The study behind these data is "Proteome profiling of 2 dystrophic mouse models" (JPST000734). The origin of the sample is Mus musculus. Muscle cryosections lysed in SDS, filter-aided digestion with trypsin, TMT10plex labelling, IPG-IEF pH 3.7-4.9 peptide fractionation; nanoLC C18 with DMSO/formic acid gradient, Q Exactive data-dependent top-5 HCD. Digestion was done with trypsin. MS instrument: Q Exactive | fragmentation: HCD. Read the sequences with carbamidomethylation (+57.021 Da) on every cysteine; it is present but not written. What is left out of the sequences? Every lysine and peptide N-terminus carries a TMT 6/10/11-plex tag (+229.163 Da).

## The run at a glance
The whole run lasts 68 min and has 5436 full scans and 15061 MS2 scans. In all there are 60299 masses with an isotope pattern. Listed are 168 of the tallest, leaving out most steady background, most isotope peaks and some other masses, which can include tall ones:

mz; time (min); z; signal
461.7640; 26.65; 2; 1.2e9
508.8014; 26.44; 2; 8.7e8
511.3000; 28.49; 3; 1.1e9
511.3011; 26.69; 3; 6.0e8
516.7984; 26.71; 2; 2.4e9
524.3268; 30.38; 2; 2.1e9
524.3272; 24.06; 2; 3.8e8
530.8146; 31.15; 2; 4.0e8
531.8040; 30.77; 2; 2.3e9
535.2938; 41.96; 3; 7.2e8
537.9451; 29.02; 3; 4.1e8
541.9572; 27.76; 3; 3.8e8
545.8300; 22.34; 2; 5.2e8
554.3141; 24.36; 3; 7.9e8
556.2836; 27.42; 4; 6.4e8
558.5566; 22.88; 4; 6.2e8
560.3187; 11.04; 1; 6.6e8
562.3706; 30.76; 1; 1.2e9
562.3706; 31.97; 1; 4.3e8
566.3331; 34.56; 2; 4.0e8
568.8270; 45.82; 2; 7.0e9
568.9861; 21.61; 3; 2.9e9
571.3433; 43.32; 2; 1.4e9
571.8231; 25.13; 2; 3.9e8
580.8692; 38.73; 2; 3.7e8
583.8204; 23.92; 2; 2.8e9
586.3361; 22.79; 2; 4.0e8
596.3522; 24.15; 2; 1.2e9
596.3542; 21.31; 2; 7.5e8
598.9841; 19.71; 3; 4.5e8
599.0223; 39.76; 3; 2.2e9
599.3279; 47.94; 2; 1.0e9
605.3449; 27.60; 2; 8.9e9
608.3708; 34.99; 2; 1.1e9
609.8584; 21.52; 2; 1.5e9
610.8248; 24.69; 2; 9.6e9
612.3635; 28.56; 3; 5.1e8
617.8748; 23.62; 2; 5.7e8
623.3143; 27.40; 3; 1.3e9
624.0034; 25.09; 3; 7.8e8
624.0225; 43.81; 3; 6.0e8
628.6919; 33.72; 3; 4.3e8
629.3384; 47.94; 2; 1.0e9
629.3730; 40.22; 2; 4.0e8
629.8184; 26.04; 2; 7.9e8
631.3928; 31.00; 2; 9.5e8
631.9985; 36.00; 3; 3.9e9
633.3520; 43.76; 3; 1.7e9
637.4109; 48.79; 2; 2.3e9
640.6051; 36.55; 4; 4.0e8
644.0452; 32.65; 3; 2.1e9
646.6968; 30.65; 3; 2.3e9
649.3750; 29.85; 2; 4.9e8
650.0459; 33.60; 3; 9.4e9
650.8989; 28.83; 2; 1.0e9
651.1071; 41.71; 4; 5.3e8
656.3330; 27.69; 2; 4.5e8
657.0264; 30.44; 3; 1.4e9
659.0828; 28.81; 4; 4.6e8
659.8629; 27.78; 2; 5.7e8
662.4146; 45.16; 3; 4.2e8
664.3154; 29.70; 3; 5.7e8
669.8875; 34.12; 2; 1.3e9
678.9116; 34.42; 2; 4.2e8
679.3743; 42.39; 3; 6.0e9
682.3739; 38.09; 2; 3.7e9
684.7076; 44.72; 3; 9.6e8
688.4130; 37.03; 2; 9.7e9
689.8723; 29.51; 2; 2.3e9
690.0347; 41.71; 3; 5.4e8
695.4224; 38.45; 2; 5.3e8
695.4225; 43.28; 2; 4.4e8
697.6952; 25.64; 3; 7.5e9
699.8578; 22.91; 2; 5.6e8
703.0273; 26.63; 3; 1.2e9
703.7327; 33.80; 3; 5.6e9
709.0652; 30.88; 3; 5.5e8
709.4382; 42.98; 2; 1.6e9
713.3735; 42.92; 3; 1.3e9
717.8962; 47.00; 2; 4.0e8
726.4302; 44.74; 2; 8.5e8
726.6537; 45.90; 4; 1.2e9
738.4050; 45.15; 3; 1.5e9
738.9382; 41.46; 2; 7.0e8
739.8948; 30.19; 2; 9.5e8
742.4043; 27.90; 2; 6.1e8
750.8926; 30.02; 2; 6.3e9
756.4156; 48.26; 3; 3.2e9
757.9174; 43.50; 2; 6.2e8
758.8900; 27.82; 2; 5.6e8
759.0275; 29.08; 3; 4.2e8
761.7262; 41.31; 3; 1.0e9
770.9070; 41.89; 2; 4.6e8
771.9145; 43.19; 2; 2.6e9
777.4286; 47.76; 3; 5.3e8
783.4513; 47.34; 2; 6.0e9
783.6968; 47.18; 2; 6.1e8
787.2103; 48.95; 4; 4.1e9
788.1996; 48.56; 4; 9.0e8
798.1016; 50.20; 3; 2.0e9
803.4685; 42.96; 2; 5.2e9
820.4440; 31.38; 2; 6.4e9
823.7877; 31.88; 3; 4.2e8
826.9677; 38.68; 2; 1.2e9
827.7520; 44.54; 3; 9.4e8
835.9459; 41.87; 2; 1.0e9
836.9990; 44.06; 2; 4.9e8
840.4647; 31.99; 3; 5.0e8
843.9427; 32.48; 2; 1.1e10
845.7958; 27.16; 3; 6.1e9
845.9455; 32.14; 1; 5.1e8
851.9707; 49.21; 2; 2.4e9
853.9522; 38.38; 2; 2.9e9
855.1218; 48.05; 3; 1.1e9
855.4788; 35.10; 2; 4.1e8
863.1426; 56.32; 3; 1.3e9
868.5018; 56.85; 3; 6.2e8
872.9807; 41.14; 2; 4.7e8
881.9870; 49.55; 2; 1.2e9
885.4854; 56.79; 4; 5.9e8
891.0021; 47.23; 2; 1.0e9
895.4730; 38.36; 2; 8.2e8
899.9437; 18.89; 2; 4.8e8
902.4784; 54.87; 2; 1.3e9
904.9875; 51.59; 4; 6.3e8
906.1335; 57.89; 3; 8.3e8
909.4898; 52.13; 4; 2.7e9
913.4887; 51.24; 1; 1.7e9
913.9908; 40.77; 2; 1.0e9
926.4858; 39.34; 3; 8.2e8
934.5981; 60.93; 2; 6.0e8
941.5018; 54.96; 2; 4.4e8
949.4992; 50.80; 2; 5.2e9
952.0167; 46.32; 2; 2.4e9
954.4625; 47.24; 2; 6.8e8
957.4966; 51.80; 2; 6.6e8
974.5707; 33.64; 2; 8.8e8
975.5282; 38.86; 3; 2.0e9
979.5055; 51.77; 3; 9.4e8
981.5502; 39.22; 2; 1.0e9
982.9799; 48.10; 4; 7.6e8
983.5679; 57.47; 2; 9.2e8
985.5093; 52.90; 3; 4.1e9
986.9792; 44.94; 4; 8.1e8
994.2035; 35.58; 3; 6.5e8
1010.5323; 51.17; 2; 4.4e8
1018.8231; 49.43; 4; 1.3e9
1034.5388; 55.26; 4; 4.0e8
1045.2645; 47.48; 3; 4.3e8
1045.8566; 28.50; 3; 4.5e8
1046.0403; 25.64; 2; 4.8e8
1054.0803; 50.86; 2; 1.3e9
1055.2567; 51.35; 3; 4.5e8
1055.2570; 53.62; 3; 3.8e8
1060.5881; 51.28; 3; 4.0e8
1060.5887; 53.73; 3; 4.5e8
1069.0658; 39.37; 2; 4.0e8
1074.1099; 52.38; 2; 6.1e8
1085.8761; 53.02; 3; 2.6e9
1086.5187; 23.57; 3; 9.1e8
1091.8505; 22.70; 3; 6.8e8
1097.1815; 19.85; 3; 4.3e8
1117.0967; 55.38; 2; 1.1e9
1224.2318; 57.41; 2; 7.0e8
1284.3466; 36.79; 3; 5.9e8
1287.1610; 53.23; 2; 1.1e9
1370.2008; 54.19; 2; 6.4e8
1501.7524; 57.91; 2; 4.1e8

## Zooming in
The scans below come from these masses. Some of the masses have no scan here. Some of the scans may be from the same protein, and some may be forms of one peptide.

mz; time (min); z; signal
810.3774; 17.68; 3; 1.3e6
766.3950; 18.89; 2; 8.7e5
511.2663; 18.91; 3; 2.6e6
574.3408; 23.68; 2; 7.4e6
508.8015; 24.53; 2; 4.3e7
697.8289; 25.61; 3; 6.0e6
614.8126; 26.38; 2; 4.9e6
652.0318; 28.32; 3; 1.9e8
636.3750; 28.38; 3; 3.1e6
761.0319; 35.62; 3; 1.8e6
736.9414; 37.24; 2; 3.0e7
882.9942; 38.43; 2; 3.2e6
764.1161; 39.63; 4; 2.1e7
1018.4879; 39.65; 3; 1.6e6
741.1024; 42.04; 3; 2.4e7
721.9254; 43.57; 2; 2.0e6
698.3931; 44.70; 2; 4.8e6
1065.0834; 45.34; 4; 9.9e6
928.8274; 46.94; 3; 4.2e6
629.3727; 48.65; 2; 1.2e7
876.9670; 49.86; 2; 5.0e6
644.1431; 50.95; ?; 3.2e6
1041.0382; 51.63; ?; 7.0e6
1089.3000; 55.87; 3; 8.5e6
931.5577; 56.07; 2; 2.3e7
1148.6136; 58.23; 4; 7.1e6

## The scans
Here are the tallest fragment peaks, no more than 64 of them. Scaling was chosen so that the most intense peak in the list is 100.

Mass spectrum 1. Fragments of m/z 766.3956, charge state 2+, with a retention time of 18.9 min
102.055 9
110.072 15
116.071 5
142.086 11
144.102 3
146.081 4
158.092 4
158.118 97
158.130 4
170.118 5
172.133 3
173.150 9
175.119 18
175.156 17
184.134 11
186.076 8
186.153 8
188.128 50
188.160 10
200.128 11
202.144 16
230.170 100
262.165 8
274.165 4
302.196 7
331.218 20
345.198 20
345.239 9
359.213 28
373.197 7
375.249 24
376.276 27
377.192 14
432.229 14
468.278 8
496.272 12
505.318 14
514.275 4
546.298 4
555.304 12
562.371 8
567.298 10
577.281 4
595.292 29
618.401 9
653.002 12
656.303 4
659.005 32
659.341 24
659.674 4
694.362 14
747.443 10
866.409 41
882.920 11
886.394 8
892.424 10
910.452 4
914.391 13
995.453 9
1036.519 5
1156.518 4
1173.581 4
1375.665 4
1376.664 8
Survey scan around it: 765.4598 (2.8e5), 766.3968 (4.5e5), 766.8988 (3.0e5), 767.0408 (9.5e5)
Annotation: 376.276 -> y1 +K, 505.318 -> y2 +E, 618.401 -> y3 +L, 747.443 -> y4 +Q[Deamidated], 1036.519 -> y6 +CE, 1173.581 -> y7 +H, 359.213 -> b1 +E, 496.272 -> b2 +H, 656.303 -> b3 +C, 914.391 -> b5 +EQ[Deamidated], 1156.518 -> b7 +LE, 331.218 -> a1, 468.278 -> a2, 886.394 -> a5, 102.055 -> E immonium, 110.072 -> H immonium, 230.170 -> whole tag
Putative IDs:
1. EHCEQ[Deamidated]LEK: very high, 99%

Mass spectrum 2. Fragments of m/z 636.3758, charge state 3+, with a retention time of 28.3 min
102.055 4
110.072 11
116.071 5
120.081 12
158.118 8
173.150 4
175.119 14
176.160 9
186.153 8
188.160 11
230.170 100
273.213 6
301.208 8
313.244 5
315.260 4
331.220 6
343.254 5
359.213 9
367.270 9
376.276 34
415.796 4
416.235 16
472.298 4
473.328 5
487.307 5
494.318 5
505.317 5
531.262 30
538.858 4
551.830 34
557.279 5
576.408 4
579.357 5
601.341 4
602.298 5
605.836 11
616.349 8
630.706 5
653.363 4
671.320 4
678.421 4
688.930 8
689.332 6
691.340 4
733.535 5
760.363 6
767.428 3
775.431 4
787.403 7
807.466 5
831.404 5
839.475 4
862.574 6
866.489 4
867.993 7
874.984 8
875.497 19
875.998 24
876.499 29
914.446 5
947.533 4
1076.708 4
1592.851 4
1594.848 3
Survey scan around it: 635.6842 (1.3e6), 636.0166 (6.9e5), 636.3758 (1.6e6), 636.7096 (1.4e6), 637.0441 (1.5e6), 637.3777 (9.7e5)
Annotation: 376.276 -> y1 +K, 733.535 -> y2 +K, 367.270 -> y2 2+, 862.574 -> y3 +E, 1076.708 -> y5 +TI, 538.858 -> y5 2+, 688.930 -> y9 2+, 301.208 -> b1 +A, 416.235 -> b2 +D, 531.262 -> b3 +D, 602.298 -> b4 +A, 689.332 -> b5 +S, 760.363 -> b6 +A, 831.404 -> b7 +A, 671.320 -> b5-H2O, 914.446 -> b8-H2O, 273.213 -> a1, 102.055 -> E immonium, 230.170 -> whole tag
Putative IDs:
1. ADDASAATIEKK: very high, 99%

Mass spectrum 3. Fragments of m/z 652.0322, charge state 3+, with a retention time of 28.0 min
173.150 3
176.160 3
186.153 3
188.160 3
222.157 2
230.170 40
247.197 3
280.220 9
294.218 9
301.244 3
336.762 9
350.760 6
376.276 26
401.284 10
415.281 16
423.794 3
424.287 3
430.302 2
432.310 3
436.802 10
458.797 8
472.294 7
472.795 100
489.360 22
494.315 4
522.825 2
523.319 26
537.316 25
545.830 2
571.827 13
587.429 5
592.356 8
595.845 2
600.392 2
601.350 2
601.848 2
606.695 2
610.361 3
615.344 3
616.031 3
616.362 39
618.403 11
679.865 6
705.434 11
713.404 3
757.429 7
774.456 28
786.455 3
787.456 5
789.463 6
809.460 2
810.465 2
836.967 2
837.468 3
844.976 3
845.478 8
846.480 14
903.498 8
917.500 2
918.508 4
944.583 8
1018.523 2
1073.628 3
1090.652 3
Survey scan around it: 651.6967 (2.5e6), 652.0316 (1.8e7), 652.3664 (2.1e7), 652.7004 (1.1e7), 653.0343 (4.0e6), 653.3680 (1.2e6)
Annotation: 587.429 -> b1 +K, 294.218 -> b1 2+, 350.760 -> b2 2+ +I, 415.281 -> b3 2+ +E, 944.583 -> b4 +D, 472.795 -> b4 2+, 1073.628 -> b5 +E, 537.316 -> b5 2+, 774.456 -> b9 2+, 230.170 -> whole tag
Putative IDs:
1. KIEDELITFVCE: moderate, 70%

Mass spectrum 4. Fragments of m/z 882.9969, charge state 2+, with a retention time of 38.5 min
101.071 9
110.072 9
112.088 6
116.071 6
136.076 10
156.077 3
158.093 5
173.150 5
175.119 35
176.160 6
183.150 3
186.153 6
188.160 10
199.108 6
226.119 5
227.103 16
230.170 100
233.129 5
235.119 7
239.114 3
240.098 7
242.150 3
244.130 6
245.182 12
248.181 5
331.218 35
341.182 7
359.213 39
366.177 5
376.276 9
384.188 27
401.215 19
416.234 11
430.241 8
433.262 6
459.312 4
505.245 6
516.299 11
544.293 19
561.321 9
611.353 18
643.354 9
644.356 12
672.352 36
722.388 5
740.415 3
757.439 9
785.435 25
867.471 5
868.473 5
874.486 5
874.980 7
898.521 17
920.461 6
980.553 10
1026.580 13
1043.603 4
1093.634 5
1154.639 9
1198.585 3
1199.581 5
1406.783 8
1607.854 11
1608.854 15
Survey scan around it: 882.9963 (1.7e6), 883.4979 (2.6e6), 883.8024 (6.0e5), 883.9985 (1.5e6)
Annotation: 175.119 -> y1 +R, 401.215 -> y3 +PE, 611.353 -> y5 +PL, 867.471 -> y7 +QQ, 980.553 -> y8 +L, 1093.634 -> y9 +I, 1406.783 -> y12 +GQQ, 359.213 -> b1 +E, 416.234 -> b2 +G, 544.293 -> b3 +Q, 672.352 -> b4 +Q, 785.435 -> b5 +I, 898.521 -> b6 +L, 1026.580 -> b7 +Q, 1154.639 -> b8 +Q, 158.093 -> y1-NH3, 384.188 -> y3-NH3, 722.388 -> y6-NH3, 331.218 -> a1, 516.299 -> a3, 644.356 -> a4, 757.439 -> a5, 874.486 -> precursor-NH3 2+, 199.108 -> internal PE-CO, 226.119 -> internal QP, 227.103 -> internal PE, 242.150 -> internal QI, 101.071 -> Q immonium, 112.088 -> R-NH3 immonium, 230.170 -> whole tag, 868.473 -> y7 13C, 874.980 -> precursor-NH3 2+ 13C
Putative IDs:
1. EGQQILQQPLPER: very high, 99%

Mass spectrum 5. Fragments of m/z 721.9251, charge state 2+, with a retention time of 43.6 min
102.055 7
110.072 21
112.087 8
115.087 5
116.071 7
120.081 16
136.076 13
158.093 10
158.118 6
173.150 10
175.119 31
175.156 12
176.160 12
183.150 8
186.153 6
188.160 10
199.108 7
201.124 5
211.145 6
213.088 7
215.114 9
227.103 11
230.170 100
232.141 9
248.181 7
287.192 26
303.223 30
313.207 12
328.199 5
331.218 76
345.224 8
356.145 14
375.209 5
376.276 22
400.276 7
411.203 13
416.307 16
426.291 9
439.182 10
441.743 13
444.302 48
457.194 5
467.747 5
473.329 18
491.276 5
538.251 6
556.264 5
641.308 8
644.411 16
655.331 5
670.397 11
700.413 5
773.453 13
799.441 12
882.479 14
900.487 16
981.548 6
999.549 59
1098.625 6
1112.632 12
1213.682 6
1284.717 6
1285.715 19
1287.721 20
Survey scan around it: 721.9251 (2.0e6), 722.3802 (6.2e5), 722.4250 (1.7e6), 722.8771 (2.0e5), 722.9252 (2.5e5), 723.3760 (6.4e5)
Annotation: 175.119 -> y1 +R, 232.141 -> y2 +G, 345.224 -> y3 +I, 644.411 -> y6 +TVV, 773.453 -> y7 +E, 1112.632 -> y10 +LPE, 331.218 -> b1 +T, 444.302 -> b2 +L, 670.397 -> b4 +PE, 799.441 -> b5 +E, 900.487 -> b6 +T, 999.549 -> b7 +V, 1098.625 -> b8 +V, 158.093 -> y1-NH3, 215.114 -> y2-NH3, 328.199 -> y3-NH3, 491.276 -> y9-H2O 2+, 426.291 -> b2-H2O, 882.479 -> b6-H2O, 981.548 -> b7-H2O, 303.223 -> a1, 416.307 -> a2, 183.150 -> internal LP-CO, 199.108 -> internal PE-CO, 201.124 -> internal TV, 211.145 -> internal LP, 227.103 -> internal PE, 356.145 -> internal PEE, 457.194 -> internal PEET, 556.264 -> internal PEETV, 655.331 -> internal PEETVV, 102.055 -> E immonium, 112.087 -> R-NH3 immonium, 230.170 -> whole tag
Putative IDs:
1. TLPEETVVIGR: very high, 99%

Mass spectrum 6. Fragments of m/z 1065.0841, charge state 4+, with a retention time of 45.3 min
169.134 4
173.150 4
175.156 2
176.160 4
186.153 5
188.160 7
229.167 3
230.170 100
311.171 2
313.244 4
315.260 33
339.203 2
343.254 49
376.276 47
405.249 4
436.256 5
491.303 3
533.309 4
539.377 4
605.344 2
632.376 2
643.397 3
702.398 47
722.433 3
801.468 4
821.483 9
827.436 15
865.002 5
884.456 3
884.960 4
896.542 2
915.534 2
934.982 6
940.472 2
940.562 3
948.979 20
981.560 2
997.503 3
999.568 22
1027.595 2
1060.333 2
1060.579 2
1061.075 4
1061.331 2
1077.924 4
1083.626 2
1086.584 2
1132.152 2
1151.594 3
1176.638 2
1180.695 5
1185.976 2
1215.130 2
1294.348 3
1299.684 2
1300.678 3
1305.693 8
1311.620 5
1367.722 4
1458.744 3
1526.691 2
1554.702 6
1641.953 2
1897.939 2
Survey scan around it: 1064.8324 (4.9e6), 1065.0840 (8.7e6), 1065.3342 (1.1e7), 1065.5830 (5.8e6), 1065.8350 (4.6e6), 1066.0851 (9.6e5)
Annotation: 376.276 -> y1 +K, 491.303 -> y2 +D, 605.344 -> y3 +N, 702.398 -> y4 +P, 801.468 -> y5 +V, 999.568 -> y7 +PT, 722.433 -> y9 2+ +SK, 1641.953 -> y11 +PT, 821.483 -> y11 2+, 865.002 -> y12 2+ +S, 1083.626 -> y16 2+, 1132.152 -> y17 2+ +P, 1180.695 -> y18 2+ +P, 1077.924 -> y25 3+, 343.254 -> b1 +L, 539.377 -> b3 +PV, 896.542 -> b7, 827.436 -> b13 2+, 884.456 -> b14 2+ +N, 948.979 -> b15 2+ +E, 997.503 -> b16 2+ +P, 1215.130 -> b20 2+, 1086.584 -> b26 3+, 1294.348 -> b32 3+, 981.560 -> y7-H2O, 940.472 -> b15-NH3 2+, 315.260 -> a1, 1060.333 -> precursor-H2O 4+, 1060.579 -> precursor-NH3 4+, 311.171 -> internal PVN, 339.203 -> internal PLQ, 405.249 -> internal PPPL, 436.256 -> internal PPLQ, 533.309 -> internal PPPLQ, 632.376 -> internal PPPLQV, 643.397 -> internal PTSK, 230.170 -> whole tag, 884.960 -> b14 2+ 13C
Putative IDs:
1. LPVNSGVEVEREDNEPPPLQVSPTSKPTVPNDK as its M+1 isotope: very high, 99%

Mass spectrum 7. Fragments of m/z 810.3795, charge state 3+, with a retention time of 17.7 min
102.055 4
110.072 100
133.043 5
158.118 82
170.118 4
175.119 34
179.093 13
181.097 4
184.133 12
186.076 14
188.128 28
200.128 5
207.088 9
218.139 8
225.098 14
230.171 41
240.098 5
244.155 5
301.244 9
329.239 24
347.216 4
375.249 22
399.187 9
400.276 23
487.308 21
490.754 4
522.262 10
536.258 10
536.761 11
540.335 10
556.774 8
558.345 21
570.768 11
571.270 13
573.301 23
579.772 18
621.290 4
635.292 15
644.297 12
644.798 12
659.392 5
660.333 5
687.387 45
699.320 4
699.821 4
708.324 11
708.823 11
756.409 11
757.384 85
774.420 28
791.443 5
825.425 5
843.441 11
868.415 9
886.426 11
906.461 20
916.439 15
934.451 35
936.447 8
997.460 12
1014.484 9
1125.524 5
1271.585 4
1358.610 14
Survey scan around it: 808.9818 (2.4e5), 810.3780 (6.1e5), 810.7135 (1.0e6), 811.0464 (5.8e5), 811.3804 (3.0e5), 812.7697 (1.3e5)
Annotation: 175.119 -> y1 +R, 573.301 -> y5, 660.333 -> y6 +S, 757.384 -> y7 +P, 886.426 -> y8 +E, 1014.484 -> y9 +Q, 1271.585 -> y11 +EQ, 1358.610 -> y12 +S, 329.239 -> b1 +V, 400.276 -> b2 +A, 487.308 -> b3 +S, 558.345 -> b4 +A, 687.387 -> b5 +E, 774.420 -> b6 +S, 934.451 -> b7 +C, 536.258 -> b8 2+ +H, 579.772 -> b9 2+ +S, 644.297 -> b10 2+ +E, 708.324 -> b11 2+ +Q, 868.415 -> y8-H2O, 997.460 -> y9-NH3, 1125.524 -> y10-NH3, 540.335 -> b4-H2O, 756.409 -> b6-H2O, 916.439 -> b7-H2O, 570.768 -> b9-H2O 2+, 635.292 -> b10-H2O 2+, 699.320 -> b11-H2O 2+, 301.244 -> a1, 659.392 -> a5, 906.461 -> a7, 207.088 -> internal HS-H2O, 225.098 -> internal HS, 399.187 -> internal PTAE, 102.055 -> E immonium, 110.072 -> H immonium, 133.043 -> C(cam) immonium, 230.171 -> whole tag, 536.761 -> b8 2+ 13C, 571.270 -> b9-H2O 2+ 13C, 644.798 -> b10 2+ 13C, 699.821 -> b11-H2O 2+ 13C, 708.823 -> b11 2+ 13C
Putative IDs:
1. VASAESCHSEQQEPSPTAER: very high, 99%

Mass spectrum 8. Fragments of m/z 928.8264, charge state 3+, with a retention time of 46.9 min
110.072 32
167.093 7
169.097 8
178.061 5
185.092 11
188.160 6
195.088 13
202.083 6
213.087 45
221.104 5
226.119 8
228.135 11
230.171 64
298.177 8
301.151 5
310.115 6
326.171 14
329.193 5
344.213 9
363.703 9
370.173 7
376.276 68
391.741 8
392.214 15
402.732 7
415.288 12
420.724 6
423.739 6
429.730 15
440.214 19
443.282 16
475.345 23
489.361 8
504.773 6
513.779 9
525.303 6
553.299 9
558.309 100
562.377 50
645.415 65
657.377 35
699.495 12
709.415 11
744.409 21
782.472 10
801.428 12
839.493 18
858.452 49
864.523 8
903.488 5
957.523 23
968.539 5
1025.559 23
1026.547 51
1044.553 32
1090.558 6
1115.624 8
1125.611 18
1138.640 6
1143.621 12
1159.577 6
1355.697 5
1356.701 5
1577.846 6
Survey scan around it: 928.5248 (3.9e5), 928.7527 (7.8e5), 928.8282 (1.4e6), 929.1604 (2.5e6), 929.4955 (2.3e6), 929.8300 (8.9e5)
Annotation: 376.276 -> y1 +K, 475.345 -> y2 +V, 562.377 -> y3 +S, 709.415 -> y4 +M[Oxidation], 423.739 -> y5 2+ +H, 903.488 -> y6 +G, 344.213 -> b2 +GG, 443.282 -> b3 +V, 558.309 -> b4 +D, 657.377 -> b5 +V, 744.409 -> b6 +S, 801.428 -> b7 +G, 858.452 -> b8 +G, 957.523 -> b9 +V, 1044.553 -> b10 +S, 1143.621 -> b11 +V, 1355.697 -> b13 +PD, 645.415 -> y4-CH4SO, 782.472 -> y5-CH4SO, 391.741 -> y5-CH4SO 2+, 839.493 -> y6-CH4SO, 968.539 -> y7-CH4SO, 1025.559 -> y8-CH4SO, 1138.640 -> y9-CH4SO, 1577.846 -> y13-CH4SO, 1026.547 -> b10-H2O, 1125.611 -> b11-H2O, 415.288 -> a3, 1115.624 -> a11, 167.093 -> internal GH-CO, 185.092 -> internal PD-CO, 195.088 -> internal GH, 202.083 -> internal SGG, 213.087 -> internal PD, 228.135 -> internal IN, 301.151 -> internal VSGG, 326.171 -> internal PDI, 440.214 -> internal PDIN, 553.299 -> internal PDINL, 110.072 -> H immonium, 230.171 -> whole tag, 1356.701 -> b13 13C
Putative IDs:
1. GGVDVSGGVSVPDINLGEGHM[Oxidation]SVK: very high, 99%

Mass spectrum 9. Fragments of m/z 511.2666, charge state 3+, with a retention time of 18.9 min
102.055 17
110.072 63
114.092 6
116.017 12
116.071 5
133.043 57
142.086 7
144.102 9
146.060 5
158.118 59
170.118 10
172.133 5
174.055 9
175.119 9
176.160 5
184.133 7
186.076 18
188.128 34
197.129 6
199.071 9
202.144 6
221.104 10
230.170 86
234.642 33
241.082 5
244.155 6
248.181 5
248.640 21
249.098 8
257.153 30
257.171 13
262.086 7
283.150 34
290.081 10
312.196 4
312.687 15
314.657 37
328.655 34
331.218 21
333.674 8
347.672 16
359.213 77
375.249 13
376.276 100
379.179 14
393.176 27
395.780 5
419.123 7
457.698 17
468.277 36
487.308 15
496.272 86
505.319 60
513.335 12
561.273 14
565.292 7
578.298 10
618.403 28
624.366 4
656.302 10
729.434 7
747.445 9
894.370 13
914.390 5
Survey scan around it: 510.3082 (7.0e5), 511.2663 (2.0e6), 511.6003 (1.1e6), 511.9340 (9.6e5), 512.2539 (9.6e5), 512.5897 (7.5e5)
The same neutral mass as scan 1, in a different charge state and at about the same time. Shared peaks include that scan's b1, b2, b3, b5, y1, y2, y3 and y4.
Annotation: 376.276 -> y1 +K, 505.319 -> y2 +E, 618.403 -> y3 +L, 747.445 -> y4 +Q[Deamidated], 359.213 -> b1 +E, 496.272 -> b2 +H, 248.640 -> b2 2+, 656.302 -> b3 +C, 328.655 -> b3 2+, 393.176 -> b4 2+ +E, 914.390 -> b5 +Q[Deamidated], 457.698 -> b5 2+, 487.308 -> y2-H2O, 244.155 -> y2-H2O 2+, 729.434 -> y4-H2O, 331.218 -> a1, 468.277 -> a2, 262.086 -> internal CE-CO, 290.081 -> internal CE, 419.123 -> internal CEQ[Deamidated], 102.055 -> E immonium, 110.072 -> H immonium, 133.043 -> C(cam) immonium, 230.170 -> whole tag
Putative IDs:
1. EHCEQ[Deamidated]LEK: very high, 99%

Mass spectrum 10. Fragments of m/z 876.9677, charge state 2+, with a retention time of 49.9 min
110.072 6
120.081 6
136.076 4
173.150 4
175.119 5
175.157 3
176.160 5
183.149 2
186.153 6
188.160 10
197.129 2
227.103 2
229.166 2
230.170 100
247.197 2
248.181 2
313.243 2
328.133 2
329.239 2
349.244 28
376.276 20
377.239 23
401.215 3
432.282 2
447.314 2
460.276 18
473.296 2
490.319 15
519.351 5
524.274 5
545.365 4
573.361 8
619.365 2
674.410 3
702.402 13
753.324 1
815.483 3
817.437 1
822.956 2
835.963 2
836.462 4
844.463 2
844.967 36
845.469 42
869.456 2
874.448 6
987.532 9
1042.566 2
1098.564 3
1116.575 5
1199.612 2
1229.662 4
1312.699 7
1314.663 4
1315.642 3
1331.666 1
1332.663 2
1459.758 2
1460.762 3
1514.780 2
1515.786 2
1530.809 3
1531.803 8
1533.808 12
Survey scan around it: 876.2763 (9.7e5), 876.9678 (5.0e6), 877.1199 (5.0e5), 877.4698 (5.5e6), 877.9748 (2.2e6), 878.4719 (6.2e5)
Annotation: 376.276 -> y1 +K, 490.319 -> y2 +N, 619.365 -> y3 +E, 702.402 -> y4 +T[Dehydrated], 874.448 -> y6 +DG, 987.532 -> y7 +L, 1116.575 -> y8 +E, 1229.662 -> y9 +I, 377.239 -> b1 +F, 524.274 -> b2 +M[Oxidation], 473.296 -> y2-NH3, 1098.564 -> y8-H2O, 1312.699 -> y10-CH4SO, 460.276 -> b2-CH4SO, 573.361 -> b3-CH4SO, 815.483 -> b5-CH4SO, 1199.612 -> b9-CH4SO, 349.244 -> a1, 844.967 -> precursor-CH4SO 2+, 120.081 -> F immonium, 230.170 -> whole tag, 845.469 -> precursor-CH4SO 2+ 13C
Putative IDs:
1. FM[Oxidation]IELDGT[Dehydrated]ENK: low, 55%
2. FM[Oxidation]IELD[Dehydrated]GTENK: very low, 30%
The fragments leave the site open.

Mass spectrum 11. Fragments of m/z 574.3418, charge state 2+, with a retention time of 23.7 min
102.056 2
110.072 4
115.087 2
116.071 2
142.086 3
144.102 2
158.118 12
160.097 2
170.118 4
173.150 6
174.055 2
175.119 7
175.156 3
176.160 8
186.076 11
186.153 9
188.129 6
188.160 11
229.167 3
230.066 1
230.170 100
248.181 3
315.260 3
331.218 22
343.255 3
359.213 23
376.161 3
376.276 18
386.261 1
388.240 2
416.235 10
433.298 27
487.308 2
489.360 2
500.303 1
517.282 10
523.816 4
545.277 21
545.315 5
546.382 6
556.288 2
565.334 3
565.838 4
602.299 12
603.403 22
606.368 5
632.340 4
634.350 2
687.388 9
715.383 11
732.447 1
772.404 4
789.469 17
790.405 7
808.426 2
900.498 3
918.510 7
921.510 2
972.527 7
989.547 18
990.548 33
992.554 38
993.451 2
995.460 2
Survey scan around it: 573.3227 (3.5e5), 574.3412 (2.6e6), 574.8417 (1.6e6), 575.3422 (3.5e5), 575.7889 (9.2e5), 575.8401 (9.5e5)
Annotation: 376.276 -> y1 +K, 433.298 -> y2 +G, 546.382 -> y3 +L, 603.403 -> y4 +G, 732.447 -> y5 +E, 789.469 -> y6 +G, 359.213 -> b1 +E, 416.235 -> b2 +G, 545.277 -> b3 +E, 602.299 -> b4 +G, 715.383 -> b5 +L, 772.404 -> b6 +G, 331.218 -> a1, 388.240 -> a2, 517.282 -> a3, 687.388 -> a5, 565.334 -> precursor-H2O 2+, 102.056 -> E immonium, 230.170 -> whole tag, 565.838 -> precursor-H2O 2+ 13C
Putative IDs:
1. EGEGLGK: very high, 99%

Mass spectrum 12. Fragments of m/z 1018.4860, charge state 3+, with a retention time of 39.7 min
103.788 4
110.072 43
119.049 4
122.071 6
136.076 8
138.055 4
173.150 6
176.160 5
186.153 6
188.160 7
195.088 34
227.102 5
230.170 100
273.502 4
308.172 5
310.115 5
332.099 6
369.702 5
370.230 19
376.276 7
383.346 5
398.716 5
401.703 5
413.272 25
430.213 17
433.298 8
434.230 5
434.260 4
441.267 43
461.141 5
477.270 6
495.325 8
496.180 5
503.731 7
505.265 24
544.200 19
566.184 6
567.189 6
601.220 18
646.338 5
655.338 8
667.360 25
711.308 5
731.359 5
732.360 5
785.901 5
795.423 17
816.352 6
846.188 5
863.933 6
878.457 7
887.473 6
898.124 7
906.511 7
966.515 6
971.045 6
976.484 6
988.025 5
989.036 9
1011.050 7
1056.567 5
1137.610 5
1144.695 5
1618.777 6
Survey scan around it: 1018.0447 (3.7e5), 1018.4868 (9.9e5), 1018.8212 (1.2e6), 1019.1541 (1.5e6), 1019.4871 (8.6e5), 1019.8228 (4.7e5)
Annotation: 544.200 -> y5, 601.220 -> y6 +G, 655.338 -> y10 2+, 434.230 -> b2 +M[Oxidation]G, 505.265 -> b3 +A, 731.359 -> b5 +PE, 646.338 -> y10-H2O 2+, 370.230 -> b2-CH4SO, 441.267 -> b3-CH4SO, 667.360 -> b5-CH4SO, 795.423 -> b7-CH4SO, 477.270 -> a3, 308.172 -> internal LGH, 310.115 -> internal HGD, 110.072 -> H immonium, 136.076 -> Y immonium, 230.170 -> whole tag
Putative IDs:
1. M[Oxidation]GAPEAGM[Oxidation]AEYLFDKHTLGHGDES: high, 90%

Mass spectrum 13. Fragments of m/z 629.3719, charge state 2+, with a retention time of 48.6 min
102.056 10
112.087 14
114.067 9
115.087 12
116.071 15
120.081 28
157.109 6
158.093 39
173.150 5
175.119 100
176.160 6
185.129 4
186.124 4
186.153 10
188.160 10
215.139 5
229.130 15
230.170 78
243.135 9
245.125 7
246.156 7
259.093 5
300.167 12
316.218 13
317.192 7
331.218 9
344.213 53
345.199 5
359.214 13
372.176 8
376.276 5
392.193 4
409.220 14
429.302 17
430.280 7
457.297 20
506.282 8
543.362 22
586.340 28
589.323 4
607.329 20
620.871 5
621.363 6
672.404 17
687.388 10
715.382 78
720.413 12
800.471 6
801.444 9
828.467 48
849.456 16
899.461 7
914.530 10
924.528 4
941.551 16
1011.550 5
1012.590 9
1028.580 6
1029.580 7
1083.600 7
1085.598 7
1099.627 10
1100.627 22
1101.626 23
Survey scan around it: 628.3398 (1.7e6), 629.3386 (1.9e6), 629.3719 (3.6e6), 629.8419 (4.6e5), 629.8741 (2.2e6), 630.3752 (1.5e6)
Annotation: 175.119 -> y1 +R, 246.156 -> y2 +A, 317.192 -> y3 +A, 430.280 -> y4 +L, 543.362 -> y5 +I, 672.404 -> y6 +E, 801.444 -> y7 +E, 914.530 -> y8 +I, 344.213 -> b1 +N, 457.297 -> b2 +I, 586.340 -> b3 +E, 715.382 -> b4 +E, 828.467 -> b5 +I, 941.551 -> b6 +L, 1012.590 -> b7 +A, 157.109 -> y1-H2O, 158.093 -> y1-NH3, 229.130 -> y2-NH3, 300.167 -> y3-NH3, 924.528 -> b6-NH3, 316.218 -> a1, 429.302 -> a2, 687.388 -> a4, 800.471 -> a5, 185.129 -> internal LA, 215.139 -> internal IE-CO, 243.135 -> internal IE, 259.093 -> internal EE, 372.176 -> internal IEE, 102.056 -> E immonium, 112.087 -> R-NH3 immonium, 230.170 -> whole tag
Putative IDs:
1. NIEEILAAR: very high, 99%

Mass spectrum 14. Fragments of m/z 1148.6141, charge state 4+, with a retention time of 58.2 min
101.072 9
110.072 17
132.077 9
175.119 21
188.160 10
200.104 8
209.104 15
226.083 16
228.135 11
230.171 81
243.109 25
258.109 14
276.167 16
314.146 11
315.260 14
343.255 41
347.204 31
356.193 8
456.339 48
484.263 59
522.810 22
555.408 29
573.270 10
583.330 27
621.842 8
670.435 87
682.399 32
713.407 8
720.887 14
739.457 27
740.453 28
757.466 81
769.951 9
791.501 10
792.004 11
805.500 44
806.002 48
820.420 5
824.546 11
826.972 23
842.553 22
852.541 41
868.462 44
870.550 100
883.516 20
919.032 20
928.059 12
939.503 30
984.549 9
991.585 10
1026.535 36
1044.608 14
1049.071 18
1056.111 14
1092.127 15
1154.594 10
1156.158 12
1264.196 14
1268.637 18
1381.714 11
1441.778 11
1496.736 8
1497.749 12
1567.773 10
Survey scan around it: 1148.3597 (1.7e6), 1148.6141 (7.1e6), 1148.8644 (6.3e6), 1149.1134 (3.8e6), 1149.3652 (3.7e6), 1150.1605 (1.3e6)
Annotation: 175.119 -> y1 +R, 276.167 -> y2 +T, 347.204 -> y3 +A, 484.263 -> y4 +H, 583.330 -> y5 +V, 682.399 -> y6 +V, 228.135 -> y6 3+, 868.462 -> y8 +GE, 939.503 -> y9 +A, 1026.535 -> y10 +S, 1154.594 -> y11 +Q, 1268.637 -> y12 +N, 1381.714 -> y13 +L, 1496.736 -> y14 +D, 1567.773 -> y15 +A, 343.255 -> b1 +L, 456.339 -> b2 +L, 555.408 -> b3 +V, 670.435 -> b4 +D, 757.466 -> b5 +S, 870.550 -> b6 +L, 805.500 -> b11 2+, 991.585 -> b14 2+ +PFQ, 1056.111 -> b15 2+ +E, 739.457 -> b5-H2O, 852.541 -> b6-H2O, 315.260 -> a1, 842.553 -> a6, 200.104 -> internal AQ, 209.104 -> internal HA, 243.109 -> internal NQ, 258.109 -> internal QE, 314.146 -> internal NQA, 356.193 -> internal LNQ, 573.270 -> internal PFQEA, 740.453 -> internal PPSTK, 101.072 -> Q immonium, 110.072 -> H immonium, 230.171 -> whole tag, 806.002 -> b11 2+ 13C, 1497.749 -> y14 13C
Putative IDs:
1. LLVDSLPPSTKPFQEAQSELNQAAADLNQSAGEVVHATR as its M+1 isotope: moderate, 65%
2. LLVDSLPPSTKPFQEAQ[Deamidated]SELNQAAADLNQSAGEVVHATR: very low, 15%
Either deamidation, or the instrument picked a heavier isotope.

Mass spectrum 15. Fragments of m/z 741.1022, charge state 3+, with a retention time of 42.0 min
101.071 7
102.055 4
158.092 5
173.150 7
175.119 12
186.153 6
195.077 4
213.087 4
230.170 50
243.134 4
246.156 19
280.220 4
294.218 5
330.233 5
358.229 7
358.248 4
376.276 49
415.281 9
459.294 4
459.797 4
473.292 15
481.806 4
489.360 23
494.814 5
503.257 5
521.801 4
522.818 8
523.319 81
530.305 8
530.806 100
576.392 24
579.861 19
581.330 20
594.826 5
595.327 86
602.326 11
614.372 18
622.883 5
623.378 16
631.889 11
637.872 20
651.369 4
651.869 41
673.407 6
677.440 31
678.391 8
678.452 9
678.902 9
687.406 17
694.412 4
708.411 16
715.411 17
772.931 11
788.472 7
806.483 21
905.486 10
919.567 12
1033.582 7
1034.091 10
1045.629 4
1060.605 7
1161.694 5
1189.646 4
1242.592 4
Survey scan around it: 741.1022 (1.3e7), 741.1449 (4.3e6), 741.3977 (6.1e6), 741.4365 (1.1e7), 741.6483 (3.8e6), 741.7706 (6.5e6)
Annotation: 376.276 -> y1 +K, 489.360 -> y2 +L, 576.392 -> y3 +S, 677.440 -> y4 +T, 806.483 -> y5 +E, 919.567 -> y6 +L, 1161.694 -> y8 +EL, 358.229 -> b1 +Q, 358.248 -> b2 2+ +K, 473.292 -> b4 2+ +TE, 1060.605 -> b5 +D, 530.806 -> b5 2+, 1189.646 -> b6 +E, 595.327 -> b6 2+, 651.869 -> b7 2+ +L, 708.411 -> b8 2+ +L, 772.931 -> b9 2+ +E, 788.472 -> y5-H2O, 521.801 -> b5-H2O 2+, 330.233 -> a1, 243.134 -> internal EL, 101.071 -> Q immonium, 102.055 -> E immonium, 230.170 -> whole tag
Putative IDs:
1. QKTEDELLETSLK: very high, 99%

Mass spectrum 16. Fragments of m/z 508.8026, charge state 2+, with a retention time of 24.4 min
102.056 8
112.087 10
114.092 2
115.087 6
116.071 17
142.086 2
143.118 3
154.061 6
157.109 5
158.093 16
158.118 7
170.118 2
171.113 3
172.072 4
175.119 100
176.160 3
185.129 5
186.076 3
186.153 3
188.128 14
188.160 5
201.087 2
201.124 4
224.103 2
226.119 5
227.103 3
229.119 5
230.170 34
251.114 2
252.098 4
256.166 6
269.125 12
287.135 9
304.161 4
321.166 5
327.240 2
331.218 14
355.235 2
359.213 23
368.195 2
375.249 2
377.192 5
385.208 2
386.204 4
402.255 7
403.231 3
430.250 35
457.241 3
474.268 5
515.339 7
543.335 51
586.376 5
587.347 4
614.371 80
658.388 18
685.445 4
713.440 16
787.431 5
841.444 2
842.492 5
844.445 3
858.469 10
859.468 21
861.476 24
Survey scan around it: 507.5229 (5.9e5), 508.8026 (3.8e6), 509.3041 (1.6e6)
Annotation: 175.119 -> y1 +R, 304.161 -> y2 +E, 403.231 -> y3 +V, 474.268 -> y4 +A, 587.347 -> y5 +L, 658.388 -> y6 +A, 359.213 -> b1 +E, 430.250 -> b2 +A, 543.335 -> b3 +L, 614.371 -> b4 +A, 713.440 -> b5 +V, 157.109 -> y1-H2O, 158.093 -> y1-NH3, 287.135 -> y2-NH3, 386.204 -> y3-NH3, 457.241 -> y4-NH3, 331.218 -> a1, 402.255 -> a2, 515.339 -> a3, 586.376 -> a4, 685.445 -> a5, 143.118 -> internal AV-CO, 171.113 -> internal AV, 185.129 -> internal AL, 201.124 -> internal VE-CO, 229.119 -> internal VE, 256.166 -> internal ALA, 355.235 -> internal ALAV, 102.056 -> E immonium, 112.087 -> R-NH3 immonium, 230.170 -> whole tag
Putative IDs:
1. EALAVER: very high, 99%

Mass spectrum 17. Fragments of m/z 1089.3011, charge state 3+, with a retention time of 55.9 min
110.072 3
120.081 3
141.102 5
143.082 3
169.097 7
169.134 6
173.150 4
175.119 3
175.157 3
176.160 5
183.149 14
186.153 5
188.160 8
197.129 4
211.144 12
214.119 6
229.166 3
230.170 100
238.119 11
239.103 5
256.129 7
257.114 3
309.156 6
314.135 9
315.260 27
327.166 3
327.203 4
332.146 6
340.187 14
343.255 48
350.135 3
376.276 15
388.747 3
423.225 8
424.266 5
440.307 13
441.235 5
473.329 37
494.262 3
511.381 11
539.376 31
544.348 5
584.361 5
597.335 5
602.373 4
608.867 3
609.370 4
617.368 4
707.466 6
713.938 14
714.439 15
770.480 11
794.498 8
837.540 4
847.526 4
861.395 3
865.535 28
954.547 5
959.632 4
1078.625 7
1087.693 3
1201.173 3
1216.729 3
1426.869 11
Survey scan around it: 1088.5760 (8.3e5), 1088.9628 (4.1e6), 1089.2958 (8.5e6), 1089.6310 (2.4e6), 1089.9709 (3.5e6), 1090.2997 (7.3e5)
Annotation: 376.276 -> y1 +K, 473.329 -> y2 +P, 602.373 -> y3 +E, 959.632 -> y4 +K, 1087.693 -> y5 +Q, 544.348 -> y5 2+, 1216.729 -> y6 +E, 608.867 -> y6 2+, 1426.869 -> y8 +PI, 713.938 -> y8 2+, 770.480 -> y9 2+ +L, 343.255 -> b1 +L, 440.307 -> b2 +P, 539.376 -> b3 +V, 707.466 -> b5 +PA, 794.498 -> b6 +S, 865.535 -> b7 +A, 584.361 -> y3-H2O, 847.526 -> b7-H2O, 315.260 -> a1, 511.381 -> a3, 837.540 -> a7, 141.102 -> internal PA-CO, 169.097 -> internal PA, 169.134 -> internal PV-CO, 183.149 -> internal PL-CO, 197.129 -> internal PV, 211.144 -> internal PL, 238.119 -> internal PAS-H2O, 256.129 -> internal PAS, 327.166 -> internal PASA, 340.187 -> internal PLE, 350.135 -> internal SFD, 441.235 -> internal PLET, 954.547 -> internal PIEQKE, 120.081 -> F immonium, 230.170 -> whole tag, 609.370 -> y6 2+ 13C, 714.439 -> y8 2+ 13C
Putative IDs:
1. LPVPASAPLETASFDLPIEQKEPK as its M+1 isotope: very high, 99%

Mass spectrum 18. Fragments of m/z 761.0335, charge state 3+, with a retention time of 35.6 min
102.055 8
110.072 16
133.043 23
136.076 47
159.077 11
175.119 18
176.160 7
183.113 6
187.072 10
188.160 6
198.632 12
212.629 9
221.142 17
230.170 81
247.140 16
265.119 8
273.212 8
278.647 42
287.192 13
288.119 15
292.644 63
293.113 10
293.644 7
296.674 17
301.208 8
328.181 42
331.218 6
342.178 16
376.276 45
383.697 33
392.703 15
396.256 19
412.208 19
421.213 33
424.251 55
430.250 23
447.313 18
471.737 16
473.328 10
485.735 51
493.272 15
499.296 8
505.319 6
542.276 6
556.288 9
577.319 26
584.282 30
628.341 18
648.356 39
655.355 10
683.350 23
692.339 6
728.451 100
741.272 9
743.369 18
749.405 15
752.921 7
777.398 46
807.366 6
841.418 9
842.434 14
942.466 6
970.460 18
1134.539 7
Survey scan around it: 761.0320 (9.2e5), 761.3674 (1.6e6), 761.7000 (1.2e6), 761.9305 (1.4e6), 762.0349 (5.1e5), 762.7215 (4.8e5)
Annotation: 175.119 -> y1 +R, 692.339 -> y5, 807.366 -> y6 +D, 287.192 -> b1 +G, 424.251 -> b2 +H, 212.629 -> b2 2+, 584.282 -> b3 +C, 292.644 -> b3 2+, 683.350 -> b4 +V, 342.178 -> b4 2+, 392.703 -> b5 2+ +T, 841.418 -> b6 +G, 421.213 -> b6 2+, 970.460 -> b7 +E, 485.735 -> b7 2+, 542.276 -> b8 2+ +I, 499.296 -> y4-CH4SO, 628.341 -> y5-CH4SO, 743.369 -> y6-CH4SO, 842.434 -> y7-CH4SO, 1134.539 -> y9-CH4SO, 383.697 -> b5-H2O 2+, 412.208 -> b6-H2O 2+, 396.256 -> a2, 556.288 -> a3, 655.355 -> a4, 942.466 -> a7, 288.119 -> internal TGE, 102.055 -> E immonium, 110.072 -> H immonium, 133.043 -> C(cam) immonium, 136.076 -> Y immonium, 230.170 -> whole tag
Putative IDs:
1. GHCVTGEIYEVDEQM[Oxidation]LR: very high, 99%

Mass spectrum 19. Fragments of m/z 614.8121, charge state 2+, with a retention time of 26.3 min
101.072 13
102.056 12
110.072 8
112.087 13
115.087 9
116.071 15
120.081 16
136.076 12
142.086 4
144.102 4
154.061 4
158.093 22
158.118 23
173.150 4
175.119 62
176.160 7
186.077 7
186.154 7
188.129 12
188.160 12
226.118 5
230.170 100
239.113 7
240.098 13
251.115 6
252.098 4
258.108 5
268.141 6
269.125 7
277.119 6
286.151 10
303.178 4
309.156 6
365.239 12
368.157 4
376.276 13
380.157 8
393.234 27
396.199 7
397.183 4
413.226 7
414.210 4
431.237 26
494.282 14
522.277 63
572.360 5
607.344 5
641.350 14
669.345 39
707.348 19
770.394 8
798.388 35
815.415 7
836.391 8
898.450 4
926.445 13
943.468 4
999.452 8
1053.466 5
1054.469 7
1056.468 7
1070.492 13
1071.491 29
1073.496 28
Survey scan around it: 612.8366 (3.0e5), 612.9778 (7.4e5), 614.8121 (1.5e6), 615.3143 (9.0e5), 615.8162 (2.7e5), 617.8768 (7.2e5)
Annotation: 175.119 -> y1 +R, 303.178 -> y2 +Q, 431.237 -> y3 +Q, 707.348 -> y5 +FE, 836.391 -> y6 +E, 393.234 -> b1 +Y, 522.277 -> b2 +E, 669.345 -> b3 +F, 798.388 -> b4 +E, 926.445 -> b5 +Q, 158.093 -> y1-NH3, 286.151 -> y2-NH3, 413.226 -> y3-H2O, 414.210 -> y3-NH3, 365.239 -> a1, 494.282 -> a2, 641.350 -> a3, 770.394 -> a4, 898.450 -> a5, 240.098 -> internal EQ-H2O, 258.108 -> internal EQ, 277.119 -> internal EF, 101.072 -> Q immonium, 102.056 -> E immonium, 112.087 -> R-NH3 immonium, 120.081 -> F immonium, 136.076 -> Y immonium, 230.170 -> whole tag
Putative IDs:
1. YEFEQQR: very high, 99%

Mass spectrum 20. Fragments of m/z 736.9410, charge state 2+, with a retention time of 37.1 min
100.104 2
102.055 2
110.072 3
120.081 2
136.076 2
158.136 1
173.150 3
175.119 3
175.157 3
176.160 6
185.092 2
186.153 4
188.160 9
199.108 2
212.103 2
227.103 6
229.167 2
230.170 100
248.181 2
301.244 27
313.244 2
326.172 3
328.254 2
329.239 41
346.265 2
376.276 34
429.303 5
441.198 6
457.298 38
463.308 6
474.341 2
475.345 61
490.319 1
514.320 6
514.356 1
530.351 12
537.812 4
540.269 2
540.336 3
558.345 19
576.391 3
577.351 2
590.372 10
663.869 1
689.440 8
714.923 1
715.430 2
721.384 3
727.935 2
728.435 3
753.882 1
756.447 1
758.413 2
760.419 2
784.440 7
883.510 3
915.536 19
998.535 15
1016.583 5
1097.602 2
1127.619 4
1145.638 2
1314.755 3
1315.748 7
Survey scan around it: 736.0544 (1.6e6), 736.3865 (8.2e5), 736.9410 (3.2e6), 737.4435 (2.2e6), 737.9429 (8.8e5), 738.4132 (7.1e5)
Annotation: 376.276 -> y1 +K, 475.345 -> y2 +V, 590.372 -> y3 +D, 689.440 -> y4 +V, 915.536 -> y6 +PE, 1016.583 -> y7 +T, 329.239 -> b1 +V, 457.298 -> b2 +Q, 558.345 -> b3 +T, 784.440 -> b5 +PE, 883.510 -> b6 +V, 998.535 -> b7 +D, 1097.602 -> b8 +V, 1127.619 -> y8-NH3, 540.336 -> b3-H2O, 301.244 -> a1, 429.303 -> a2, 530.351 -> a3, 756.447 -> a5, 727.935 -> precursor-H2O 2+, 199.108 -> internal TP, 227.103 -> internal PE, 326.172 -> internal PEV, 441.198 -> internal PEVD, 540.269 -> internal PEVDV, 102.055 -> E immonium, 230.170 -> whole tag, 728.435 -> precursor-H2O 2+ 13C
Putative IDs:
1. VQTPEVDVK: very high, 99%

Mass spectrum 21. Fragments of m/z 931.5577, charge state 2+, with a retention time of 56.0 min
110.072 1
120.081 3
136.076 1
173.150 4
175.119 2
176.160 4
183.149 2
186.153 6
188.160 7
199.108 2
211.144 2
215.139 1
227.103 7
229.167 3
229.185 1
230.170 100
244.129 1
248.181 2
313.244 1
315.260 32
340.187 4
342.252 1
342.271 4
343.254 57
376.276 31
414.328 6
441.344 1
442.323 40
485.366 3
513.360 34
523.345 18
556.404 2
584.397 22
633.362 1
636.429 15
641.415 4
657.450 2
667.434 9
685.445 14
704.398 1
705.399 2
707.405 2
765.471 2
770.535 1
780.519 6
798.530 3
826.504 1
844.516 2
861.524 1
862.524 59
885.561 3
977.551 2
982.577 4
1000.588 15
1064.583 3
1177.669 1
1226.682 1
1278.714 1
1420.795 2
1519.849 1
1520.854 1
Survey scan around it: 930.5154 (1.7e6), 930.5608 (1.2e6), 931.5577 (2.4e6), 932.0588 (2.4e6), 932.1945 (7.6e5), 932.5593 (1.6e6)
Annotation: 376.276 -> y1 +K, 523.345 -> y2 +F, 636.429 -> y3 +L, 765.471 -> y4 +E, 862.524 -> y5 +P, 977.551 -> y6 +D, 1064.583 -> y7 +S, 1177.669 -> y8 +L, 1278.714 -> y9 +T, 1420.795 -> y11 +AA, 1519.849 -> y12 +V, 343.254 -> b1 +I, 442.323 -> b2 +V, 513.360 -> b3 +A, 584.397 -> b4 +A, 685.445 -> b5 +T, 798.530 -> b6 +L, 885.561 -> b7 +S, 1000.588 -> b8 +D, 1226.682 -> b10 +PE, 844.516 -> y5-H2O, 667.434 -> b5-H2O, 780.519 -> b6-H2O, 982.577 -> b8-H2O, 315.260 -> a1, 414.328 -> a2, 485.366 -> a3, 556.404 -> a4, 657.450 -> a5, 770.535 -> a6, 199.108 -> internal PE-CO, 215.139 -> internal TL, 227.103 -> internal PE, 244.129 -> internal AAT, 340.187 -> internal PEL, 120.081 -> F immonium, 230.170 -> whole tag, 1520.854 -> y12 13C
Putative IDs:
1. IVAATLSDPELFK: very high, 99%

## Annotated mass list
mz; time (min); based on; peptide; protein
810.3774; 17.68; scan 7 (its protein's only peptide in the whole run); VASAESCHSEQQEPSPTAER; Aagab (rests on one peptide)
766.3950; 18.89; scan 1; EHCEQ[Deamidated]LEK; Uqcrh
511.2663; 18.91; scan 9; EHCEQ[Deamidated]LEK; Uqcrh
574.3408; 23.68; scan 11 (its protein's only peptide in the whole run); EGEGLGK; Cmtr1 (or a close relative) (rests on one peptide)
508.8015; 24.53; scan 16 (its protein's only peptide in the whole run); EALAVER; Lonp1 (rests on one peptide)
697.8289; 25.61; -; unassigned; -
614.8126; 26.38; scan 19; YEFEQQR; Nadk2
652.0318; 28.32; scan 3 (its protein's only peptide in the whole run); KIEDELITFVCE (uncertain); Col14a1, if the peptide is right (rests on one peptide)
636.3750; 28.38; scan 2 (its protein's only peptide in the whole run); ADDASAATIEKK; Wbp11 (rests on one peptide)
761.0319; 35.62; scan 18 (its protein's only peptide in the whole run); GHCVTGEIYEVDEQM[Oxidation]LR; Ggact (rests on one peptide)
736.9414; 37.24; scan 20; VQTPEVDVK; Ahnak
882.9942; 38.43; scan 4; EGQQILQQPLPER; Numa1
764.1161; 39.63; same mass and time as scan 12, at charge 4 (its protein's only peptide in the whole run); M[Oxidation]GAPEAGM[Oxidation]AEYLFDKHTLGHGDES; Fth1 (rests on one peptide)
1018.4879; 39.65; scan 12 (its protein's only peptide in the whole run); M[Oxidation]GAPEAGM[Oxidation]AEYLFDKHTLGHGDES; Fth1 (rests on one peptide)
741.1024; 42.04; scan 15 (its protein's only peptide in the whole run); QKTEDELLETSLK; Ces1d (rests on one peptide)
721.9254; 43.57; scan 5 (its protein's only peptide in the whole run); TLPEETVVIGR; Fbxo6 (rests on one peptide)
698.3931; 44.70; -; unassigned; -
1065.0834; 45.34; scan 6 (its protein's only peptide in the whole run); LPVNSGVEVEREDNEPPPLQVSPTSKPTVPNDK as its M+1 isotope; Cmya5 (rests on one peptide)
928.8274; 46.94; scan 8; GGVDVSGGVSVPDINLGEGHM[Oxidation]SVK; Ahnak
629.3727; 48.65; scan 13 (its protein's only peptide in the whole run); NIEEILAAR; Dnlz (rests on one peptide)
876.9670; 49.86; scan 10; FM[Oxidation]IELDGT[Dehydrated]ENK (site uncertain); Eno3
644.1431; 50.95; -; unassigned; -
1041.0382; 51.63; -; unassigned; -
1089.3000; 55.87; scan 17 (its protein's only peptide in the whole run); LPVPASAPLETASFDLPIEQKEPK as its M+1 isotope; Cmya5 (rests on one peptide)
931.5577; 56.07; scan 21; IVAATLSDPELFK; Got1
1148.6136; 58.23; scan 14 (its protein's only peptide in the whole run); LLVDSLPPSTKPFQEAQSELNQAAADLNQSAGEVVHATR as its M+1 isotope (uncertain); Tln2, if the peptide is right (rests on one peptide)

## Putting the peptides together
- Scans 6 and 17: 2 peptides of Cardiomyopathy-associated protein 5 (Cmya5, Q70KF4). These scans cover residues 1590-1622 and 1743-1766 of its 3739 residues.
- Scans 8 and 20: 2 peptides of AHNAK nucleoprotein (Ahnak, E9Q616). These scans cover residues 3092-3100 and 5341-5364 of its 5656 residues.